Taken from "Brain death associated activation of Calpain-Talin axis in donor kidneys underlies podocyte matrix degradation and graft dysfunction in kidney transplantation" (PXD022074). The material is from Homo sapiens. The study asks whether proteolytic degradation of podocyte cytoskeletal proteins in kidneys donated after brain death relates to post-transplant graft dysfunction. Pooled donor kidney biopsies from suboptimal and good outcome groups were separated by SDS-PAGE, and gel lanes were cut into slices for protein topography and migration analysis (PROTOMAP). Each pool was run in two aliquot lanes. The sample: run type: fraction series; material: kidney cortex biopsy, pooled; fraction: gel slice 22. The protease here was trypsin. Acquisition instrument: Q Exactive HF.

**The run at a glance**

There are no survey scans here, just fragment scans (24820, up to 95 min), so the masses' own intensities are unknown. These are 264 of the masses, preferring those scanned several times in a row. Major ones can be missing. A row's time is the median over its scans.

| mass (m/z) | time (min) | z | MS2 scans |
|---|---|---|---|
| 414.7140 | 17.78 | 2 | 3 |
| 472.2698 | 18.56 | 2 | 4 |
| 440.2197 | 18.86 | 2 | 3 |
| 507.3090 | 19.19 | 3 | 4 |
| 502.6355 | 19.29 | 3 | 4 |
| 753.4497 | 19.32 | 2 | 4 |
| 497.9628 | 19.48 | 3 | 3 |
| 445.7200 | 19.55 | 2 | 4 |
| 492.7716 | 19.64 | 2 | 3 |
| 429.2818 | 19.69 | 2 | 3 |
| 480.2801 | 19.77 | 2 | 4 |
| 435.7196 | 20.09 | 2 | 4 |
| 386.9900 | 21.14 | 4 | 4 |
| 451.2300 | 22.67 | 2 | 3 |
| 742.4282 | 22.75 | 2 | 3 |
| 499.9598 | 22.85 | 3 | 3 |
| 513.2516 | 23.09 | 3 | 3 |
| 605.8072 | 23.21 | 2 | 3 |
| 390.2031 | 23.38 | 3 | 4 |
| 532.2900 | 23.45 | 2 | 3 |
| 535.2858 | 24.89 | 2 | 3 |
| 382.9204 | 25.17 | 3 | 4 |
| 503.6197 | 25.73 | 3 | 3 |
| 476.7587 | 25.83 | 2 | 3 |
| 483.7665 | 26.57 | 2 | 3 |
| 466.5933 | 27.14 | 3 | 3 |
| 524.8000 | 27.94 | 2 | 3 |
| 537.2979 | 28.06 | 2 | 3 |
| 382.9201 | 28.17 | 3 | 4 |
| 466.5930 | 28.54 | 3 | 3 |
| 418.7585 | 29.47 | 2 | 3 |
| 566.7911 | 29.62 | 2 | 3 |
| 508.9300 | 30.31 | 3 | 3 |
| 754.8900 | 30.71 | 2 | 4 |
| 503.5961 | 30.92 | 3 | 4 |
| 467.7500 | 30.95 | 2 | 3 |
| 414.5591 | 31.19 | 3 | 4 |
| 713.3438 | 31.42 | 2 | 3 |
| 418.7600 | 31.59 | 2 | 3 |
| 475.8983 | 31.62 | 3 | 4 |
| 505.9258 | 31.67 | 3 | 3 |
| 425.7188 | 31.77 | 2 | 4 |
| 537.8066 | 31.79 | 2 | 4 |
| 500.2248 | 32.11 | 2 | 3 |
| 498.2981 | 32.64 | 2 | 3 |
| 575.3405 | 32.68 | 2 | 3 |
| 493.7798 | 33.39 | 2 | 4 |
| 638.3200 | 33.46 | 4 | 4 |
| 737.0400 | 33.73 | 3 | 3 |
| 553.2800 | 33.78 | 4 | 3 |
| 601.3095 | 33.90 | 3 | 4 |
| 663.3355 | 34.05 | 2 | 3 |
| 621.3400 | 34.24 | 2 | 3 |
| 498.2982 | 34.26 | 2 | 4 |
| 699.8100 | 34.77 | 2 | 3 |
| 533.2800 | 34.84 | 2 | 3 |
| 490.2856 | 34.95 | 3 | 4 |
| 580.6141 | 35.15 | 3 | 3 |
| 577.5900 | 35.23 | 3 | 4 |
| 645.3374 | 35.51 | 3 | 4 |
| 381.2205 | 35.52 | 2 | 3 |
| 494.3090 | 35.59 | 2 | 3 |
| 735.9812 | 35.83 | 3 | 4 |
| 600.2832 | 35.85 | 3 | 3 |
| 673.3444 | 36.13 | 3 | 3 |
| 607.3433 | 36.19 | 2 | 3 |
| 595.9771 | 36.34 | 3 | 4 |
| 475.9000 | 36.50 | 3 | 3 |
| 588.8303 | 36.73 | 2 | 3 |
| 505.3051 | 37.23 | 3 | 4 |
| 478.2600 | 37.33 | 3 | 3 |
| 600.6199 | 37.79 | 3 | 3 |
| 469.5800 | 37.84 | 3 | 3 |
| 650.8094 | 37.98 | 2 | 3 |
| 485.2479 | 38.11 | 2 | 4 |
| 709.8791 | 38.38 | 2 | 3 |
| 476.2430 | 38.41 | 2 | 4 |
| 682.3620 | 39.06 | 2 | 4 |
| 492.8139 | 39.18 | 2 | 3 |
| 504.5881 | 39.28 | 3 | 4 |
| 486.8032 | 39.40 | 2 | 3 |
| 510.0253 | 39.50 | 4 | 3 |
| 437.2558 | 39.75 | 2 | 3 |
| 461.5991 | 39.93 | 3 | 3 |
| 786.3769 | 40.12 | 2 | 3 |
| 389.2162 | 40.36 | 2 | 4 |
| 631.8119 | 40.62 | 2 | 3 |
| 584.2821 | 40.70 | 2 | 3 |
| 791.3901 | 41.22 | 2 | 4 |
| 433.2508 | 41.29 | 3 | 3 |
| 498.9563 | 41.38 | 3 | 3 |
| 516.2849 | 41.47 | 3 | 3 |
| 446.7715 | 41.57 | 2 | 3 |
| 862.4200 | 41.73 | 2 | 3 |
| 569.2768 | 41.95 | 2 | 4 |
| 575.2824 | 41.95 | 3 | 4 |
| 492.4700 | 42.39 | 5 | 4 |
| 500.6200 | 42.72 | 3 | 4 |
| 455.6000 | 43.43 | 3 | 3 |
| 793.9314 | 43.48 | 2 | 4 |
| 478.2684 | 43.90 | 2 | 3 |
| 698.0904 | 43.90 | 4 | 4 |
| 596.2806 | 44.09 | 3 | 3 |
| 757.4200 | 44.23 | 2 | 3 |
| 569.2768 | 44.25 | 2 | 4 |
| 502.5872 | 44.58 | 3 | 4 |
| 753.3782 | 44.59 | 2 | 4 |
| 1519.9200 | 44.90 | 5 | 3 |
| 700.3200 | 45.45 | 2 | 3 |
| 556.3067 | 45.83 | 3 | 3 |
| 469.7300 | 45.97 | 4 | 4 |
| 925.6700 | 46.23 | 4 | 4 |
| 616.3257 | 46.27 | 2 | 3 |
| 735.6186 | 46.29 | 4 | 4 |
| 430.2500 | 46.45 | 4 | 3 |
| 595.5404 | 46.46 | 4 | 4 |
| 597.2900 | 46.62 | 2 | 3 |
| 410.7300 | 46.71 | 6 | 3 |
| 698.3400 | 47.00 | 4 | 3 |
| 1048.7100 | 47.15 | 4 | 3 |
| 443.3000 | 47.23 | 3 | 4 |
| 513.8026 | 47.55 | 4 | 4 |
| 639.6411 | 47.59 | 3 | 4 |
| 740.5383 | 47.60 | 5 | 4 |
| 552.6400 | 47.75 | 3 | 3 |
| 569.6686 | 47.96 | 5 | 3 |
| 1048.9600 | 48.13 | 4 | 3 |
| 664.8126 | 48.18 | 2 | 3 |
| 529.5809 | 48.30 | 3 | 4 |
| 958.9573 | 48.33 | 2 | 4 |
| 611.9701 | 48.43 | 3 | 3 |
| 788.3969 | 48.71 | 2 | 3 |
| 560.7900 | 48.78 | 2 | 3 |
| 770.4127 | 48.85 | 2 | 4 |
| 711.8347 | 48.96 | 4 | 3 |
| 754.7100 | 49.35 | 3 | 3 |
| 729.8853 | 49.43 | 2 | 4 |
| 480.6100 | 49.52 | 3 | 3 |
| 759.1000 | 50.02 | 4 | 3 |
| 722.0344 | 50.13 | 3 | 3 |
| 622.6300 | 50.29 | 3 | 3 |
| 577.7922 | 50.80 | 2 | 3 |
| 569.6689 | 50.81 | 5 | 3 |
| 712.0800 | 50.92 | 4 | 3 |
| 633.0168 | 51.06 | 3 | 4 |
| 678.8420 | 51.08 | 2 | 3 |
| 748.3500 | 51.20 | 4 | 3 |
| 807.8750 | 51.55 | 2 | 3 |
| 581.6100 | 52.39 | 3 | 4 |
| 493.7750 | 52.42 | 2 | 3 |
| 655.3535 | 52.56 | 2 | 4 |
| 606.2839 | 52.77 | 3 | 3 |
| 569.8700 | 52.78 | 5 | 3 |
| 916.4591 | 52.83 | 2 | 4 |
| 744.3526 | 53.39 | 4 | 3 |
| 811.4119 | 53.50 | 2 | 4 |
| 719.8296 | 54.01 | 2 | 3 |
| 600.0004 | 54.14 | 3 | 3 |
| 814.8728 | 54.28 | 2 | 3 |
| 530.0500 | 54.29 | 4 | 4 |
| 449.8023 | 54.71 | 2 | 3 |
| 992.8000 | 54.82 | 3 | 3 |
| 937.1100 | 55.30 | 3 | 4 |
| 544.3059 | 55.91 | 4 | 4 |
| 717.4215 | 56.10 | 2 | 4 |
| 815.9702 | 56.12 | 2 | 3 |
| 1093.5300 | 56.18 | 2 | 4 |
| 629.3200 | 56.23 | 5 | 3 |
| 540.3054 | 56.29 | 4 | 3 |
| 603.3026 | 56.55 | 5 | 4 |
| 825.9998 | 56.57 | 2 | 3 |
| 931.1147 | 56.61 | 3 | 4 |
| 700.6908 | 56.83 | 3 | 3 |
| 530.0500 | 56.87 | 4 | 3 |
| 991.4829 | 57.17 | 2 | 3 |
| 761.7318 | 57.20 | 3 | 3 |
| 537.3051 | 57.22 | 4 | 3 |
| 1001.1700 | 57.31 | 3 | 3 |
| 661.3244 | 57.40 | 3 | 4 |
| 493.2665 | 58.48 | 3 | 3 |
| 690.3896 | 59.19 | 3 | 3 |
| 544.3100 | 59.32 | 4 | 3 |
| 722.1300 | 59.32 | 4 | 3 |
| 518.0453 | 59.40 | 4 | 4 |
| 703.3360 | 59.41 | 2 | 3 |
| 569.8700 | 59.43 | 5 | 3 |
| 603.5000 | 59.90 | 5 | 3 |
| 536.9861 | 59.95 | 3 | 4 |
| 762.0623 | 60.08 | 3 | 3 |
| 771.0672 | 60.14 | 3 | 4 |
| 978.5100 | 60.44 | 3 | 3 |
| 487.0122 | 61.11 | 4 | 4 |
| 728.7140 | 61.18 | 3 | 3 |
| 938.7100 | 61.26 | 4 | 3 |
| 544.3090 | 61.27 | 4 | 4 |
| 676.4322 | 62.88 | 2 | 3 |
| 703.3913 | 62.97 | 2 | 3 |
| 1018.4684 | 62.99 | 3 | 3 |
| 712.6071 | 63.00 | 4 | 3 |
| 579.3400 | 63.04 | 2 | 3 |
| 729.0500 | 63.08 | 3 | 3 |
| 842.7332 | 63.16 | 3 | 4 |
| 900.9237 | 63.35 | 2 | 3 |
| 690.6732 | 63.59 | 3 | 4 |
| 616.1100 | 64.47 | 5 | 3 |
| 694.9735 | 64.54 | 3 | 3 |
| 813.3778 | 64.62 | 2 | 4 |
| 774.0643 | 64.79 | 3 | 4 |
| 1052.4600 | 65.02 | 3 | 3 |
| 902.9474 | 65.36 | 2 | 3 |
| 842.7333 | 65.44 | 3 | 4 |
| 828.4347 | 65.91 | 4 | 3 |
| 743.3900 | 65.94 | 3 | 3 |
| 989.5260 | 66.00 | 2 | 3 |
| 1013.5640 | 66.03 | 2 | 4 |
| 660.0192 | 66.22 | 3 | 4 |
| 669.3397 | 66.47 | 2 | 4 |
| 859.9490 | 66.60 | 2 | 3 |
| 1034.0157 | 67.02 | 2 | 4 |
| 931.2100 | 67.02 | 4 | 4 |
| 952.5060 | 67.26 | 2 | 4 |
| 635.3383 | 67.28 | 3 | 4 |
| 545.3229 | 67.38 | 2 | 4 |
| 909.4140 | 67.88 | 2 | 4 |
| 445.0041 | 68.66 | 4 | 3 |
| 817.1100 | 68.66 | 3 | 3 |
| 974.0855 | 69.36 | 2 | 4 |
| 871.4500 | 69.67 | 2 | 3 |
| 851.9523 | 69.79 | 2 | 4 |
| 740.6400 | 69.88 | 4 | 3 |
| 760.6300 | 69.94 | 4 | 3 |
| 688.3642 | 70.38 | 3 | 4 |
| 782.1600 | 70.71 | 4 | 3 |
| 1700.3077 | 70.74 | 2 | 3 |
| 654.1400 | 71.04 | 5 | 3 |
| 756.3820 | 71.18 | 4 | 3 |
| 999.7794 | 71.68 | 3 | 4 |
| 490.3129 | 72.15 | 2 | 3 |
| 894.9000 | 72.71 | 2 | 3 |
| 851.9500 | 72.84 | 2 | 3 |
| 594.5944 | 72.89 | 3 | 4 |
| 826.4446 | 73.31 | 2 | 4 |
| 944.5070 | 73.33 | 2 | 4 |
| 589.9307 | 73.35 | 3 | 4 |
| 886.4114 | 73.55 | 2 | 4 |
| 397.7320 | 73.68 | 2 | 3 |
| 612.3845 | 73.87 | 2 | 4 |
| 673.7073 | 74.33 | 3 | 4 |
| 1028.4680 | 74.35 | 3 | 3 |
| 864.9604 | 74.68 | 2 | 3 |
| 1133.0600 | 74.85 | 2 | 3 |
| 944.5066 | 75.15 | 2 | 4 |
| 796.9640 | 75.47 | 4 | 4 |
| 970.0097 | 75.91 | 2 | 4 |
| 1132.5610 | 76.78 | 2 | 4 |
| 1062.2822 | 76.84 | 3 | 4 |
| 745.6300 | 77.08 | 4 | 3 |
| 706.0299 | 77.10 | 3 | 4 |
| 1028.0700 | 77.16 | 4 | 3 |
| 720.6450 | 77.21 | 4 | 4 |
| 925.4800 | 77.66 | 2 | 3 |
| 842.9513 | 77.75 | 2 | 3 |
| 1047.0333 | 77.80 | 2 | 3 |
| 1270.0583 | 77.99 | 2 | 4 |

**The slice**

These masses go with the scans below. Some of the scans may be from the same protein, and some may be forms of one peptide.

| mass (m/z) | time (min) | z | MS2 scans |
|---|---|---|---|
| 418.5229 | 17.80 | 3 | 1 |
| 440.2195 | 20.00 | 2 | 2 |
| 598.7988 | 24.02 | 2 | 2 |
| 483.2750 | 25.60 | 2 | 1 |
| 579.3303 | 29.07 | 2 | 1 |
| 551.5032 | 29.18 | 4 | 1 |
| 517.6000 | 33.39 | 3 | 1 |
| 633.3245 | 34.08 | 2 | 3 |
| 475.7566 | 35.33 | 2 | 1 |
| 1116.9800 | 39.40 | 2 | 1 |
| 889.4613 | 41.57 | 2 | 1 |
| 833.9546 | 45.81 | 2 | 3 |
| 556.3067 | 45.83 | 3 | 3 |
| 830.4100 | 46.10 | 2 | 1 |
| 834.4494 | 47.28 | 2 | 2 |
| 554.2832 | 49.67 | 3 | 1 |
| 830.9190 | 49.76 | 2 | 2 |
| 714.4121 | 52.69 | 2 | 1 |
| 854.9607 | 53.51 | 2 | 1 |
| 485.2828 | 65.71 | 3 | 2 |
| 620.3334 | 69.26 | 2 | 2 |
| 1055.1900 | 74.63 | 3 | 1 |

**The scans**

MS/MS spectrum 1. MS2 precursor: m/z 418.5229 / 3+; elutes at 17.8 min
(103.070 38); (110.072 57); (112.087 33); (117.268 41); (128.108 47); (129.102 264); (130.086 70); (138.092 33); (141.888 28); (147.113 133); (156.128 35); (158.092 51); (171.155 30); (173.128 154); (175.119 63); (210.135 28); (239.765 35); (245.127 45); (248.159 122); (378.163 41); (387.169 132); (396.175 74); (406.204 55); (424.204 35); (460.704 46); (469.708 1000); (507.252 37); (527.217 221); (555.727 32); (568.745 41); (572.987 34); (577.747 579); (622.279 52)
Peaks accounted for:
175.12,y(1)
406.20,y(4)
507.25,y(5)
622.28,y(6)
469.71,y(8)²⁺
527.22,y(9)²⁺
577.75,y(10)²⁺
158.09,y(1)-NH3
245.13,y(2)-NH3
460.70,y(8)-H2O²⁺
568.75,y(10)-H2O²⁺
173.13,a(2)
112.09,R-NH3 immonium
Proposed peptides:
- VTDC(+57.02)RDTGSSR - 99%

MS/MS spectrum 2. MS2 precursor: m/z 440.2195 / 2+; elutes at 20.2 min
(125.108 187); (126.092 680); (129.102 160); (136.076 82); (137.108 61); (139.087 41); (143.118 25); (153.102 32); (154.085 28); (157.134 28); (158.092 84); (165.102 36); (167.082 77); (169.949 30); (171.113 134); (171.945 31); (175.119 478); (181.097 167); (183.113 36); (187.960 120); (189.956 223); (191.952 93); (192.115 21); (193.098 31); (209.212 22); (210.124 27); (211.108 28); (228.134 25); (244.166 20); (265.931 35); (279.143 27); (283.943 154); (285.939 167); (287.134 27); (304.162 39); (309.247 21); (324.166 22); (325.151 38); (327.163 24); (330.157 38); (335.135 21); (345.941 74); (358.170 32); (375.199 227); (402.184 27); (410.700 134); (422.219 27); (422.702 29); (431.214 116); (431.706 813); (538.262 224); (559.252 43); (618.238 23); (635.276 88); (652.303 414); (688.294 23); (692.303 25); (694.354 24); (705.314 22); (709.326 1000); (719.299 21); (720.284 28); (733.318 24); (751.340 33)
Peaks accounted for:
175.12,y(1)
304.16,y(2)
375.20,y(3)
538.26,y(4)
652.30,y(5)
709.33,y(6)
171.11,b(1)
228.13,b(2)
705.31,b(6)
158.09,y(1)-NH3
287.13,y(2)-NH3
358.17,y(3)-NH3
635.28,y(5)-NH3
692.30,y(6)-NH3
210.12,b(2)-H2O
211.11,b(2)-NH3
324.17,b(3)-H2O
325.15,b(3)-NH3
559.25,b(5)-NH3
688.29,b(6)-NH3
143.12,a(1)
431.21,precursor-H2O²⁺
431.71,precursor-NH3²⁺
335.14,GNY internal
136.08,Y immonium
Proposed peptides:
- (+42.01)-KGNYAER - 90%

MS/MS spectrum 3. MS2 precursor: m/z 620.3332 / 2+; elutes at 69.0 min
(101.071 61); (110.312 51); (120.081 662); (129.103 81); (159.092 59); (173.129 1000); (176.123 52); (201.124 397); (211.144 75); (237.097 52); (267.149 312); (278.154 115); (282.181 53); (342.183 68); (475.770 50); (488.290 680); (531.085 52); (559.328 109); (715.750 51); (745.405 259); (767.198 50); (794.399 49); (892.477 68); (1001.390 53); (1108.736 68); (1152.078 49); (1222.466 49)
Peaks accounted for:
278.15,y(2)
488.29,y(4)
559.33,y(5)
745.41,y(6)
892.48,y(7)
201.12,b(2)
129.10,y(1)-H2O
173.13,a(2)
211.14,PI internal
282.18,API internal
342.18,PIM internal
120.08,F immonium
159.09,W immonium
Proposed peptides:
- TVFFWAPIMK - 99%

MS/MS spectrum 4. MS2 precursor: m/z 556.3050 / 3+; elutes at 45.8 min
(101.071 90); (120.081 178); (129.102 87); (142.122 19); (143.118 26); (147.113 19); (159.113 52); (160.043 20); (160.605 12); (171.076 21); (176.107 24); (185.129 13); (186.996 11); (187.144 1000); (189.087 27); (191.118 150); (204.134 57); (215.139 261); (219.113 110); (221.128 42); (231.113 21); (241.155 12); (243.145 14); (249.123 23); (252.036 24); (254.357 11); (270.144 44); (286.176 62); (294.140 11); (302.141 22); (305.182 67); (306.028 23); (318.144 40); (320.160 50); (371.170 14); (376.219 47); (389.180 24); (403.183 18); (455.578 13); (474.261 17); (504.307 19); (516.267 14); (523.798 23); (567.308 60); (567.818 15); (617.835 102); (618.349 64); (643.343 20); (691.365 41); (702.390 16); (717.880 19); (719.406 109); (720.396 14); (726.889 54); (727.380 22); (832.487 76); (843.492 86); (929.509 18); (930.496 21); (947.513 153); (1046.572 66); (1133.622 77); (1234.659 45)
Peaks accounted for:
147.11,y(1)
204.13,y(2)
305.18,y(3)
376.22,y(4)
504.31,y(5)
618.35,y(6)
719.41,y(7)
832.49,y(8)
947.51,y(9)
474.26,y(9)²⁺
1046.57,y(10)
523.80,y(10)²⁺
1133.62,y(11)
567.31,y(11)²⁺
1234.66,y(12)
617.84,y(12)²⁺
691.37,y(13)²⁺
726.89,y(14)²⁺
215.14,b(2)
286.18,b(3)
720.40,b(7)
129.10,y(1)-H2O
929.51,y(9)-H2O
717.88,y(14)-H2O²⁺
702.39,b(7)-H2O
930.50,b(9)-H2O
187.14,a(2)
171.08,TS-H2O internal
185.13,LA internal
189.09,TS internal
191.12,AF-CO internal
219.11,AF internal
221.13,FT-CO internal
231.11,FT-H2O internal
243.15,NK internal
249.12,FT internal
320.16,AFT internal
403.18,TSVD internal
120.08,F immonium
Proposed peptides:
- TLAFTSVDLTNKATGK - 99%

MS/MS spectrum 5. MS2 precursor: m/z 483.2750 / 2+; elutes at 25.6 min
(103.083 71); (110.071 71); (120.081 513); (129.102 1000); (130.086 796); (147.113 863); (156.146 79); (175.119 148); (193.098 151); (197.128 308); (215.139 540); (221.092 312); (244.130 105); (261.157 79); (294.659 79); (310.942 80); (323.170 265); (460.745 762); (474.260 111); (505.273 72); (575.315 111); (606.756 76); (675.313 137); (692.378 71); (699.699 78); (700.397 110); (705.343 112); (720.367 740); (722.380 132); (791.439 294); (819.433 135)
Peaks accounted for: no ion series assigned
Proposed peptides: none found

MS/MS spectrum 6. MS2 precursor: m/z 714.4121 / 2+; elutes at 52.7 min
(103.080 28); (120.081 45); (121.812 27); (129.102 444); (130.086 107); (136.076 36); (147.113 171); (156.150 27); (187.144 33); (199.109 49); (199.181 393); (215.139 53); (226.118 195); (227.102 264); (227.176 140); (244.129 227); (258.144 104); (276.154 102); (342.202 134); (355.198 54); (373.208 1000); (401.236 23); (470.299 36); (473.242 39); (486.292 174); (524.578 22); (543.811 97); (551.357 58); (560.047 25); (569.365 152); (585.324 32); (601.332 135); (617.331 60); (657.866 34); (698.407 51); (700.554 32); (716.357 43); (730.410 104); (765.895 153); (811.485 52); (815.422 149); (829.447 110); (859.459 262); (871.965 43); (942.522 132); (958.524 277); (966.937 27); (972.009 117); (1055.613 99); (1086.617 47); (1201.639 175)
Peaks accounted for:
147.11,y(1)
276.15,y(2)
373.21,y(3)
486.29,y(4)
617.33,y(5)
730.41,y(6)
859.46,y(7)
958.52,y(8)
1086.62,y(9)
543.81,y(9)²⁺
1201.64,y(10)
601.33,y(10)²⁺
657.87,y(11)²⁺
227.18,b(2)
342.20,b(3)
470.30,b(4)
569.37,b(5)
698.41,b(6)
811.49,b(7)
942.52,b(8)
1055.61,b(9)
129.10,y(1)-H2O
130.09,y(1)-NH3
258.14,y(2)-H2O
355.20,y(3)-H2O
551.36,b(5)-H2O
199.18,a(2)
199.11,PE-CO internal
227.10,PE internal
244.13,DK internal
473.24,VELM internal
Proposed peptides:
- LLDKVELMLPEK - 99%

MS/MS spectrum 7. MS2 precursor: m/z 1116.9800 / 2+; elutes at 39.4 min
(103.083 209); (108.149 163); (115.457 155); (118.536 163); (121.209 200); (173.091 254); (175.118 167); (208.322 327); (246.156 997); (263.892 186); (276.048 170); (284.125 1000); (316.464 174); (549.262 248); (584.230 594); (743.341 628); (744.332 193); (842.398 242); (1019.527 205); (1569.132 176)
Peaks accounted for: no ion series assigned
Proposed peptides: no peptide assigned

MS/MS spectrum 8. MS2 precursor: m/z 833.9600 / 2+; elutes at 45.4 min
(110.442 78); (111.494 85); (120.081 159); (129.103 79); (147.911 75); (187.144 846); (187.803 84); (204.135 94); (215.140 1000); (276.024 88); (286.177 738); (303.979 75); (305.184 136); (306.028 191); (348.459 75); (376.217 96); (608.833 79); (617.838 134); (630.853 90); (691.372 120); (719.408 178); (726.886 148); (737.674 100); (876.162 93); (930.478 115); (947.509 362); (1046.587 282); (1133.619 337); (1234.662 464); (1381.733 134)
Same neutral mass as scan 4, at another charge and at about the same time. Shared peaks include scan 4's y(7), y(9), y(10), y(11), y(12), y(12)²⁺, y(13)²⁺ and y(14)²⁺.
Peaks accounted for:
204.14,y(2)
305.18,y(3)
376.22,y(4)
719.41,y(7)
947.51,y(9)
1046.59,y(10)
1133.62,y(11)
1234.66,y(12)
617.84,y(12)²⁺
1381.73,y(13)
691.37,y(13)²⁺
726.89,y(14)²⁺
215.14,b(2)
286.18,b(3)
129.10,y(1)-H2O
608.83,y(12)-H2O²⁺
187.14,a(2)
120.08,F immonium
Proposed peptides:
- TLAFTSVDLTNKATGK - 90%

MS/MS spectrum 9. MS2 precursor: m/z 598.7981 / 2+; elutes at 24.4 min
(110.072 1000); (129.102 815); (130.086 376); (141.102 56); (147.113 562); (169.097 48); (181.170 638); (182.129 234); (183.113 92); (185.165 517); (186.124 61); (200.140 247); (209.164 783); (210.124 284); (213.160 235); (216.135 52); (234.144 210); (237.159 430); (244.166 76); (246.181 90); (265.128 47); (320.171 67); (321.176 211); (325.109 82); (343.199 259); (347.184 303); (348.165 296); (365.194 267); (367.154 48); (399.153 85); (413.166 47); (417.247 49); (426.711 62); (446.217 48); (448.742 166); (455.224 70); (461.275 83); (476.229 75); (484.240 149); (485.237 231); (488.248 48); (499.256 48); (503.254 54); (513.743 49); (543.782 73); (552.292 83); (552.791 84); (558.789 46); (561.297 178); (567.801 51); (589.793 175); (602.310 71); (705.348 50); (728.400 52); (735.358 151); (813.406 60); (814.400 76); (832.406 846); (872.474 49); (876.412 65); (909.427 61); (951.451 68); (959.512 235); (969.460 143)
Peaks accounted for:
147.11,y(1)
234.14,y(2)
321.18,y(3)
735.36,y(7)
832.41,y(8)
969.46,y(9)
485.24,y(9)²⁺
365.19,b(3)
876.41,b(8)
129.10,y(1)-H2O
130.09,y(1)-NH3
216.14,y(2)-H2O
602.31,y(6)-H2O
814.40,y(8)-H2O
951.45,y(9)-H2O
476.23,y(9)-H2O²⁺
210.12,b(2)-H2O
347.18,b(3)-H2O
348.17,b(3)-NH3
200.14,a(2)
589.79,precursor-H2O²⁺
399.15,PDT(+27.99)G internal
110.07,H immonium
Proposed peptides:
- QVHPDT(+27.99)GISSK - 85%

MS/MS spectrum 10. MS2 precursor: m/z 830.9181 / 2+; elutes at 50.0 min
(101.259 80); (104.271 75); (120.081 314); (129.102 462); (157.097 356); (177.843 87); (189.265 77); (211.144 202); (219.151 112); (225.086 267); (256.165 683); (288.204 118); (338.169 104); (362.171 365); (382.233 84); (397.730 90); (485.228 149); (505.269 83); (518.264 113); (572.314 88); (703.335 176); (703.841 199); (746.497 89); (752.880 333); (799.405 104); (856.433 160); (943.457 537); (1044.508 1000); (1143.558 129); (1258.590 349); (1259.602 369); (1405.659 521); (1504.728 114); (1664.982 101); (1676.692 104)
Peaks accounted for:
799.41,y(6)
856.43,y(7)
943.46,y(8)
1044.51,y(9)
1143.56,y(10)
1258.59,y(11)
1405.66,y(12)
703.34,y(12)²⁺
1504.73,y(13)
752.88,y(13)²⁺
157.10,b(2)
256.17,b(3)
518.26,b(5)
129.10,a(2)
362.17,VFD internal
120.08,F immonium
703.84,y(12)²⁺+i
1259.60,y(11)+i
Proposed peptides:
- GVVFDVTSGKEFYGR - 99%

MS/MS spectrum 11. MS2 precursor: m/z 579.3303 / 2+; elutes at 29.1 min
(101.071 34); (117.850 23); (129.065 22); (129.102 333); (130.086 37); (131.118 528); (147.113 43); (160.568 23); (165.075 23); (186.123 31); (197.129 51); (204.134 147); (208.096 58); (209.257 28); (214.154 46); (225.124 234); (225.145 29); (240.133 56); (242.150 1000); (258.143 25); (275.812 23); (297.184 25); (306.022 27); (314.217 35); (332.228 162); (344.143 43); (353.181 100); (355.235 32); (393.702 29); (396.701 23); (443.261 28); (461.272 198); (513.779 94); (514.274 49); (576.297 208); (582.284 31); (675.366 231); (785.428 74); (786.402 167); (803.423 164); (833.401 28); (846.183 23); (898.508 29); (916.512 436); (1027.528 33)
Peaks accounted for:
147.11,y(1)
204.13,y(2)
332.23,y(3)
461.27,y(4)
576.30,y(5)
675.37,y(6)
803.42,y(7)
916.51,y(8)
242.15,b(2)
355.24,b(3)
129.10,y(1)-H2O
130.09,y(1)-NH3
186.12,y(2)-H2O
314.22,y(3)-H2O
443.26,y(4)-H2O
786.40,y(7)-NH3
393.70,y(7)-NH3²⁺
898.51,y(8)-H2O
513.78,y(9)-H2O²⁺
514.27,y(9)-NH3²⁺
225.12,b(2)-NH3
214.15,a(2)
240.13,EK-H2O internal
258.14,EK internal
344.14,VDE internal
101.07,Q immonium
Proposed peptides:
- LQIQVDEKGK - 99%

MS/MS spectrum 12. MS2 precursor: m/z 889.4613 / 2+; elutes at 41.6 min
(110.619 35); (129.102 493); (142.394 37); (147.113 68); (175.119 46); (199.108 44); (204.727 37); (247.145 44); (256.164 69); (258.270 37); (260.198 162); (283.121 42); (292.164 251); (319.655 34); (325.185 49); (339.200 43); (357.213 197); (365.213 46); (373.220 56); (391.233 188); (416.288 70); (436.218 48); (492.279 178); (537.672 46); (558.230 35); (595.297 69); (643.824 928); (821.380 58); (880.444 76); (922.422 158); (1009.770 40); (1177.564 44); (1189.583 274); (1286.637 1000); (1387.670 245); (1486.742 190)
Peaks accounted for:
175.12,y(1)
821.38,y(7)
922.42,y(8)
1189.58,y(11)
595.30,y(11)²⁺
1286.64,y(12)
643.82,y(12)²⁺
1387.67,y(13)
1486.74,y(14)
292.16,b(2)
391.23,b(3)
492.28,b(4)
373.22,b(3)-H2O
880.44,precursor-H2O²⁺
199.11,TP internal
Proposed peptides:
- YKVTPPAVTGSPEFER - 90%

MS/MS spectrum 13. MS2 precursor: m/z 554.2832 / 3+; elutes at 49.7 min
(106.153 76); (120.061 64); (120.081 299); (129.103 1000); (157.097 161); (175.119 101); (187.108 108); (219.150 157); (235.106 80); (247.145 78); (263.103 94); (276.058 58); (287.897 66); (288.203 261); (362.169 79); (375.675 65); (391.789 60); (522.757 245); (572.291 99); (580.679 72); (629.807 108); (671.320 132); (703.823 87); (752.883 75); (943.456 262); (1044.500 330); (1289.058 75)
Same neutral mass as scan 10, at another charge and at about the same time. Recurring here: scan 10's b(2), y(8), y(9) and y(13)²⁺.
Peaks accounted for:
175.12,y(1)
671.32,y(5)
943.46,y(8)
1044.50,y(9)
522.76,y(9)²⁺
572.29,y(10)²⁺
629.81,y(11)²⁺
752.88,y(13)²⁺
157.10,b(2)
129.10,a(2)
219.15,VF-CO internal
235.11,FD-CO internal
247.15,VF internal
263.10,FD internal
362.17,VFD internal
120.08,F immonium
Proposed peptides:
- GVVFDVTSGKEFYGR - 99%

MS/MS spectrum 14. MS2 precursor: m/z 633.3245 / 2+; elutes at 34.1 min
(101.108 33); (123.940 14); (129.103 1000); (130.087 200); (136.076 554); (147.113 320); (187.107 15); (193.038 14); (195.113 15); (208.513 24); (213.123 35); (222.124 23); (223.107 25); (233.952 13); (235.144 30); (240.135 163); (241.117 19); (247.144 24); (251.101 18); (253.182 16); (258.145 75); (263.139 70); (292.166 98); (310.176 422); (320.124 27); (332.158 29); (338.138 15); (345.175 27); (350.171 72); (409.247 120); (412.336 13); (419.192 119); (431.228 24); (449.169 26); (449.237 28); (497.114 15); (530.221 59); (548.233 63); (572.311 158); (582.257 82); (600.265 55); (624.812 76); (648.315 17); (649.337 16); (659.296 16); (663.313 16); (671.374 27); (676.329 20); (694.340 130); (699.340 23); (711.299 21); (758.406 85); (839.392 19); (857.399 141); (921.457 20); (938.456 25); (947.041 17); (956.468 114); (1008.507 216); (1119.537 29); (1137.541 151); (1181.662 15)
Peaks accounted for:
147.11,y(1)
310.18,y(2)
409.25,y(3)
572.31,y(4)
671.37,y(5)
758.41,y(6)
921.46,y(7)
1008.51,y(8)
1137.54,y(9)
258.15,b(2)
345.18,b(3)
694.34,b(6)
857.40,b(7)
956.47,b(8)
1119.54,b(9)
129.10,y(1)-H2O
130.09,y(1)-NH3
292.17,y(2)-H2O
240.14,b(2)-H2O
241.12,b(2)-NH3
676.33,b(6)-H2O
839.39,b(7)-H2O
938.46,b(8)-H2O
101.11,a(1)
624.81,precursor-NH3²⁺
187.11,SV internal
223.11,SY-CO internal
235.14,VY-CO internal
251.10,SY internal
263.14,VY internal
332.16,YSV-H2O internal
350.17,YSV internal
449.24,SVYV internal
136.08,Y immonium
Proposed peptides:
- KESYSVYVYK - 99%

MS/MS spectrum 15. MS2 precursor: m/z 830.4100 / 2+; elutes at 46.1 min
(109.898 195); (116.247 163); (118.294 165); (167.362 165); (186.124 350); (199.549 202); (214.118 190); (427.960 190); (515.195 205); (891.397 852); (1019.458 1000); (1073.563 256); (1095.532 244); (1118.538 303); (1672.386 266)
Peaks accounted for: no ion series assigned
Proposed peptides: none found

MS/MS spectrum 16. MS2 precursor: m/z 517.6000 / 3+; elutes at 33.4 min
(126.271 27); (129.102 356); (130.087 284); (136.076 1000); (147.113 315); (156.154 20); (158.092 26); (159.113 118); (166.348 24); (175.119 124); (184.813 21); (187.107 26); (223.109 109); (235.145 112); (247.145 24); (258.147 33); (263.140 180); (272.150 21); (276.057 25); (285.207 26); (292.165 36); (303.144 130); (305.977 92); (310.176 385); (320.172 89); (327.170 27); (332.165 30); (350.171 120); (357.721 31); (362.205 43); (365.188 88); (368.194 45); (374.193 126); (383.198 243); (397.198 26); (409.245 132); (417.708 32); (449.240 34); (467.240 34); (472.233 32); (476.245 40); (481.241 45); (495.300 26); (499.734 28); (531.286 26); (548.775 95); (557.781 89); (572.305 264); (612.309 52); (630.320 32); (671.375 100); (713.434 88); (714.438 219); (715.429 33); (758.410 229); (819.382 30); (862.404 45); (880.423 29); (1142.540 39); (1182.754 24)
Relative to scan 14, the neutral mass is about 285.14 Da heavier. Shared peaks include that scan's y(1), y(2), y(3), y(4), y(5) and y(6). Moved by the same mass: scan 14's b(3) to 630.32 (b(5) here), b(7) to 1142.54 (b(9) here).
Peaks accounted for:
147.11,y(1)
310.18,y(2)
409.25,y(3)
572.31,y(4)
671.38,y(5)
758.41,y(6)
272.15,b(4)²⁺
630.32,b(5)
397.20,b(6)²⁺
880.42,b(7)
1142.54,b(9)
129.10,y(1)-H2O
130.09,y(1)-NH3
292.17,y(2)-H2O
263.14,b(4)-H2O²⁺
612.31,b(5)-H2O
862.40,b(7)-H2O
481.24,b(8)-H2O²⁺
159.11,SV-CO internal
187.11,SV internal
258.15,KE internal
350.17,YSV internal
362.21,VYV internal
449.24,SVYV internal
136.08,Y immonium
Proposed peptides:
- (+42.01)-SRKESYSVYVYK - 80%

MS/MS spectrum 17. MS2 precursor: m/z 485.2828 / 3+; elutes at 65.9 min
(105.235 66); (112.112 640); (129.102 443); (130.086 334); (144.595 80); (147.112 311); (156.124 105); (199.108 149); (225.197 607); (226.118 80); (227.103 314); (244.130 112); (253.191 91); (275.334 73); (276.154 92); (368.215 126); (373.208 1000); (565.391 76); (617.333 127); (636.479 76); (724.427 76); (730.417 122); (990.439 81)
Against scan 6, the neutral mass is about 26.02 Da heavier. Recurring here: scan 6's y(1), y(2), y(3), y(5) and y(6). Moved by the same mass: scan 6's b(2) to 253.19, b(3) to 368.22, b(6) to 724.43.
Peaks accounted for:
147.11,y(1)
276.15,y(2)
373.21,y(3)
617.33,y(5)
730.42,y(6)
253.19,b(2)
368.22,b(3)
724.43,b(6)
129.10,y(1)-H2O
130.09,y(1)-NH3
112.11,a(1)
225.20,a(2)
199.11,PE-CO internal
227.10,PE internal
244.13,DK internal
Proposed peptides:
- (+26.02)-LLDKVELMLPEK - 85%

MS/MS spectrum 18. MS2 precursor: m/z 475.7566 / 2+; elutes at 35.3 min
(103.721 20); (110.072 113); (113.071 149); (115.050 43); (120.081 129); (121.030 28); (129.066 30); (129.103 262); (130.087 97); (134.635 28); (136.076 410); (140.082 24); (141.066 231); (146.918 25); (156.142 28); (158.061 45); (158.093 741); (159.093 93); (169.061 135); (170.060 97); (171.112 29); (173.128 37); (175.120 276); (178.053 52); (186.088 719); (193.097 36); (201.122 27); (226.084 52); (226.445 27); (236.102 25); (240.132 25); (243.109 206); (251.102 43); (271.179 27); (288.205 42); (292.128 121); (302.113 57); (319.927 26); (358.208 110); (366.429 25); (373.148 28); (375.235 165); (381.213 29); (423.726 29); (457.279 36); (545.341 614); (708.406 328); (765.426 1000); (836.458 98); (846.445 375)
Peaks accounted for:
175.12,y(1)
288.21,y(2)
375.24,y(3)
545.34,y(5)
708.41,y(6)
765.43,y(7)
836.46,y(8)
186.09,b(2)
243.11,b(3)
271.18,y(2)-NH3
358.21,y(3)-NH3
457.28,y(4)-NH3
169.06,b(2)-NH3
226.08,b(3)-NH3
158.09,a(2)
129.07,AG internal
171.11,AV internal
173.13,SL-CO internal
201.12,SL internal
292.13,AGY internal
136.08,Y immonium
Proposed peptides:
- NAGYAVSLR - 99%

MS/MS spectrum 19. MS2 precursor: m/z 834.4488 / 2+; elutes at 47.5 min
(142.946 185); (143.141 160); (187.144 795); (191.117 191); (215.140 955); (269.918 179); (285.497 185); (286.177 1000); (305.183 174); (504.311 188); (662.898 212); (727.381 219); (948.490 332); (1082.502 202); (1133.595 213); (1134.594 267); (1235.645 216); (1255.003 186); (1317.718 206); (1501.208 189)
Compared with scan 8, the neutral mass is about 0.98 Da heavier. The peaks in common include that scan's b(2), b(3) and y(3). Shifted by that mass, divided by the ion's charge: scan 8's y(11) to 1134.59, y(12) to 1235.65, y(14)²⁺ to 727.38.
Peaks accounted for:
305.18,y(3)
504.31,y(5)
1134.59,y(11)
1235.65,y(12)
727.38,y(14)²⁺
215.14,b(2)
286.18,b(3)
948.49,b(9)
187.14,a(2)
Proposed peptides:
- TLAFTSVDLTN(+0.98)KATGK - 90%

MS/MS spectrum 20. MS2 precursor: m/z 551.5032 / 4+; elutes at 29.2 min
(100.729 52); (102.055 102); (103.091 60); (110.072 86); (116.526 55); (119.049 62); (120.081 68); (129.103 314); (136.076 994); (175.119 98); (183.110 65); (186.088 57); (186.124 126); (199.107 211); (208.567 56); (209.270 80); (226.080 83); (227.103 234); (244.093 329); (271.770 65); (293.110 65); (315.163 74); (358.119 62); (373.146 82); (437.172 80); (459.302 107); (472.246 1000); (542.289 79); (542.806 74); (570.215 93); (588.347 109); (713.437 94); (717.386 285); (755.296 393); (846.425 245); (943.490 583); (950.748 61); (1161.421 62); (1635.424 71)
Peaks accounted for:
175.12,y(1)
459.30,y(4)
588.35,y(5)
717.39,y(6)
846.43,y(7)
943.49,y(8)
472.25,y(8)²⁺
315.16,y(8)³⁺
570.22,b(5)
755.30,b(7)
186.09,NA internal
186.12,GK internal
199.11,PE-CO internal
226.08,EN-H2O internal
227.10,PE internal
244.09,EN internal
102.06,E immonium
110.07,H immonium
136.08,Y immonium
Proposed peptides:
- SSEHENAYENVPEEEGKVR - 90%

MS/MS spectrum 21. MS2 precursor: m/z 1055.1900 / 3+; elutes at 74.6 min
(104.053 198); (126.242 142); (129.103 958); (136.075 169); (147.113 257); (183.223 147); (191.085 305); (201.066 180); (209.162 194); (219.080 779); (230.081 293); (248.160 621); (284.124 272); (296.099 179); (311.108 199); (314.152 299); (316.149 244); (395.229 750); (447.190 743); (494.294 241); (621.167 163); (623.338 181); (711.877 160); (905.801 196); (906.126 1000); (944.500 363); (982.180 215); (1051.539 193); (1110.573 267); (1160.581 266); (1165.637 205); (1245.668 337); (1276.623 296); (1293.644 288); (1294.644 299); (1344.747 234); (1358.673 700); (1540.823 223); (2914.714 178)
Peaks accounted for:
147.11,y(1)
248.16,y(2)
395.23,y(3)
494.29,y(4)
623.34,y(5)
1051.54,y(9)
1293.64,y(11)
219.08,b(2)
447.19,b(4)
129.10,y(1)-H2O
1276.62,y(11)-NH3
201.07,b(2)-H2O
314.15,b(3)-H2O
191.09,a(2)
284.12,DPA internal
316.15,SLD internal
104.05,M immonium
1294.64,y(11)+i
Proposed peptides:
- MSLDPADLTHDTTGLTAKELEALDEVFTK selected as M+2 - 90%

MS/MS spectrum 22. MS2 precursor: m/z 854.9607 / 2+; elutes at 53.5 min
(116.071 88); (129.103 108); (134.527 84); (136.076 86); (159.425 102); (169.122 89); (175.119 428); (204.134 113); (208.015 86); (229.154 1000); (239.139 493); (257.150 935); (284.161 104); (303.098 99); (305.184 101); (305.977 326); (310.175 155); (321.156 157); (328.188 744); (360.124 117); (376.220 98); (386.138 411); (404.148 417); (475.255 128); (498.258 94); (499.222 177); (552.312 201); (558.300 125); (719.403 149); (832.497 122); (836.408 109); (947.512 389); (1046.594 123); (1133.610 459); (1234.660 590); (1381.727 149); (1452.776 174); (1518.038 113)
Compared with scan 8, the neutral mass is about 42.00 Da heavier. Shared peaks include that scan's y(3), y(4), y(7), y(9), y(10), y(11), y(12) and y(13). Moved by the same mass: that scan's b(3) to 328.19.
Peaks accounted for:
204.13,y(2)
305.18,y(3)
376.22,y(4)
719.40,y(7)
832.50,y(8)
947.51,y(9)
1046.59,y(10)
1133.61,y(11)
1234.66,y(12)
1381.73,y(13)
1452.78,y(14)
257.15,b(2)
328.19,b(3)
475.26,b(4)
129.10,y(1)-H2O
239.14,b(2)-H2O
310.18,b(3)-H2O
558.30,b(5)-H2O
116.07,a(1)
229.15,a(2)
Proposed peptides:
- (+42.01)-TLAFTSVDLTNKATGK - 90%

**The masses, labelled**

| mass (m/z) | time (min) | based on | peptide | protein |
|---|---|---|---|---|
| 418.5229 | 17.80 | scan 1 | VTDC(+57.02)RDTGSSR | RNASE4 |
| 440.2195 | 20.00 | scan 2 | (+42.01)-KGNYAER | H2AC18 (or a close relative) |
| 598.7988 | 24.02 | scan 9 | QVHPDT(+27.99)GISSK | H2BC5 (or a close relative) |
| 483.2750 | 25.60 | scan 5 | not assigned | - |
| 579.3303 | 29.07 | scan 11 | LQIQVDEKGK | ISCU |
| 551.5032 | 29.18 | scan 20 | SSEHENAYENVPEEEGKVR | PDZK1IP1 |
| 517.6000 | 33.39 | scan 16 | (+42.01)-SRKESYSVYVYK (uncertain) | H2BC5 (or a close relative), if the peptide is right |
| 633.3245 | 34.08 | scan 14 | KESYSVYVYK | H2BC5 (or a close relative) |
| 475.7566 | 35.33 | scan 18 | NAGYAVSLR | SYNJ2BP |
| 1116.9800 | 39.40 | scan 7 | not assigned | - |
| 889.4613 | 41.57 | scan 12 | YKVTPPAVTGSPEFER | MGST2 |
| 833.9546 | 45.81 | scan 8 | TLAFTSVDLTNKATGK | ACOT13 |
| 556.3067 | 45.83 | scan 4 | TLAFTSVDLTNKATGK | ACOT13 |
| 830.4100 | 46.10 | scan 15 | not assigned | - |
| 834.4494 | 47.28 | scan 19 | TLAFTSVDLTN(+0.98)KATGK | ACOT13 |
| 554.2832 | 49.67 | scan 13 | GVVFDVTSGKEFYGR | NENF |
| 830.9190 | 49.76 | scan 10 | GVVFDVTSGKEFYGR | NENF |
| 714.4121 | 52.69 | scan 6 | LLDKVELMLPEK | MPC2 |
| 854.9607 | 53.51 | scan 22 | (+42.01)-TLAFTSVDLTNKATGK | ACOT13 |
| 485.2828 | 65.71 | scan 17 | (+26.02)-LLDKVELMLPEK | MPC2 |
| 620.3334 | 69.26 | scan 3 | TVFFWAPIMK | MPC2 |
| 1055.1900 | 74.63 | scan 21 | MSLDPADLTHDTTGLTAKELEALDEVFTK selected as M+2 | NENF |

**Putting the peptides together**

- Scans 3, 6 and 17: 2 peptides of Mitochondrial pyruvate carrier 2 (MPC2, O95563). These scans cover residues 16-27 and 40-49 of its 127 residues.
- Scans 9 and 14: 2 peptides of Histone H2B type 1-D (H2BC5, P58876). These scans cover residues 35-44 and 48-58 of its 126 residues. Each could also come from a close relative. Scan 16 may belong here too.
- Scans 10, 13 and 21: 2 peptides of Neudesin (NENF, Q9UMX5). These scans cover residues 70-84 and 103-131 of its 172 residues.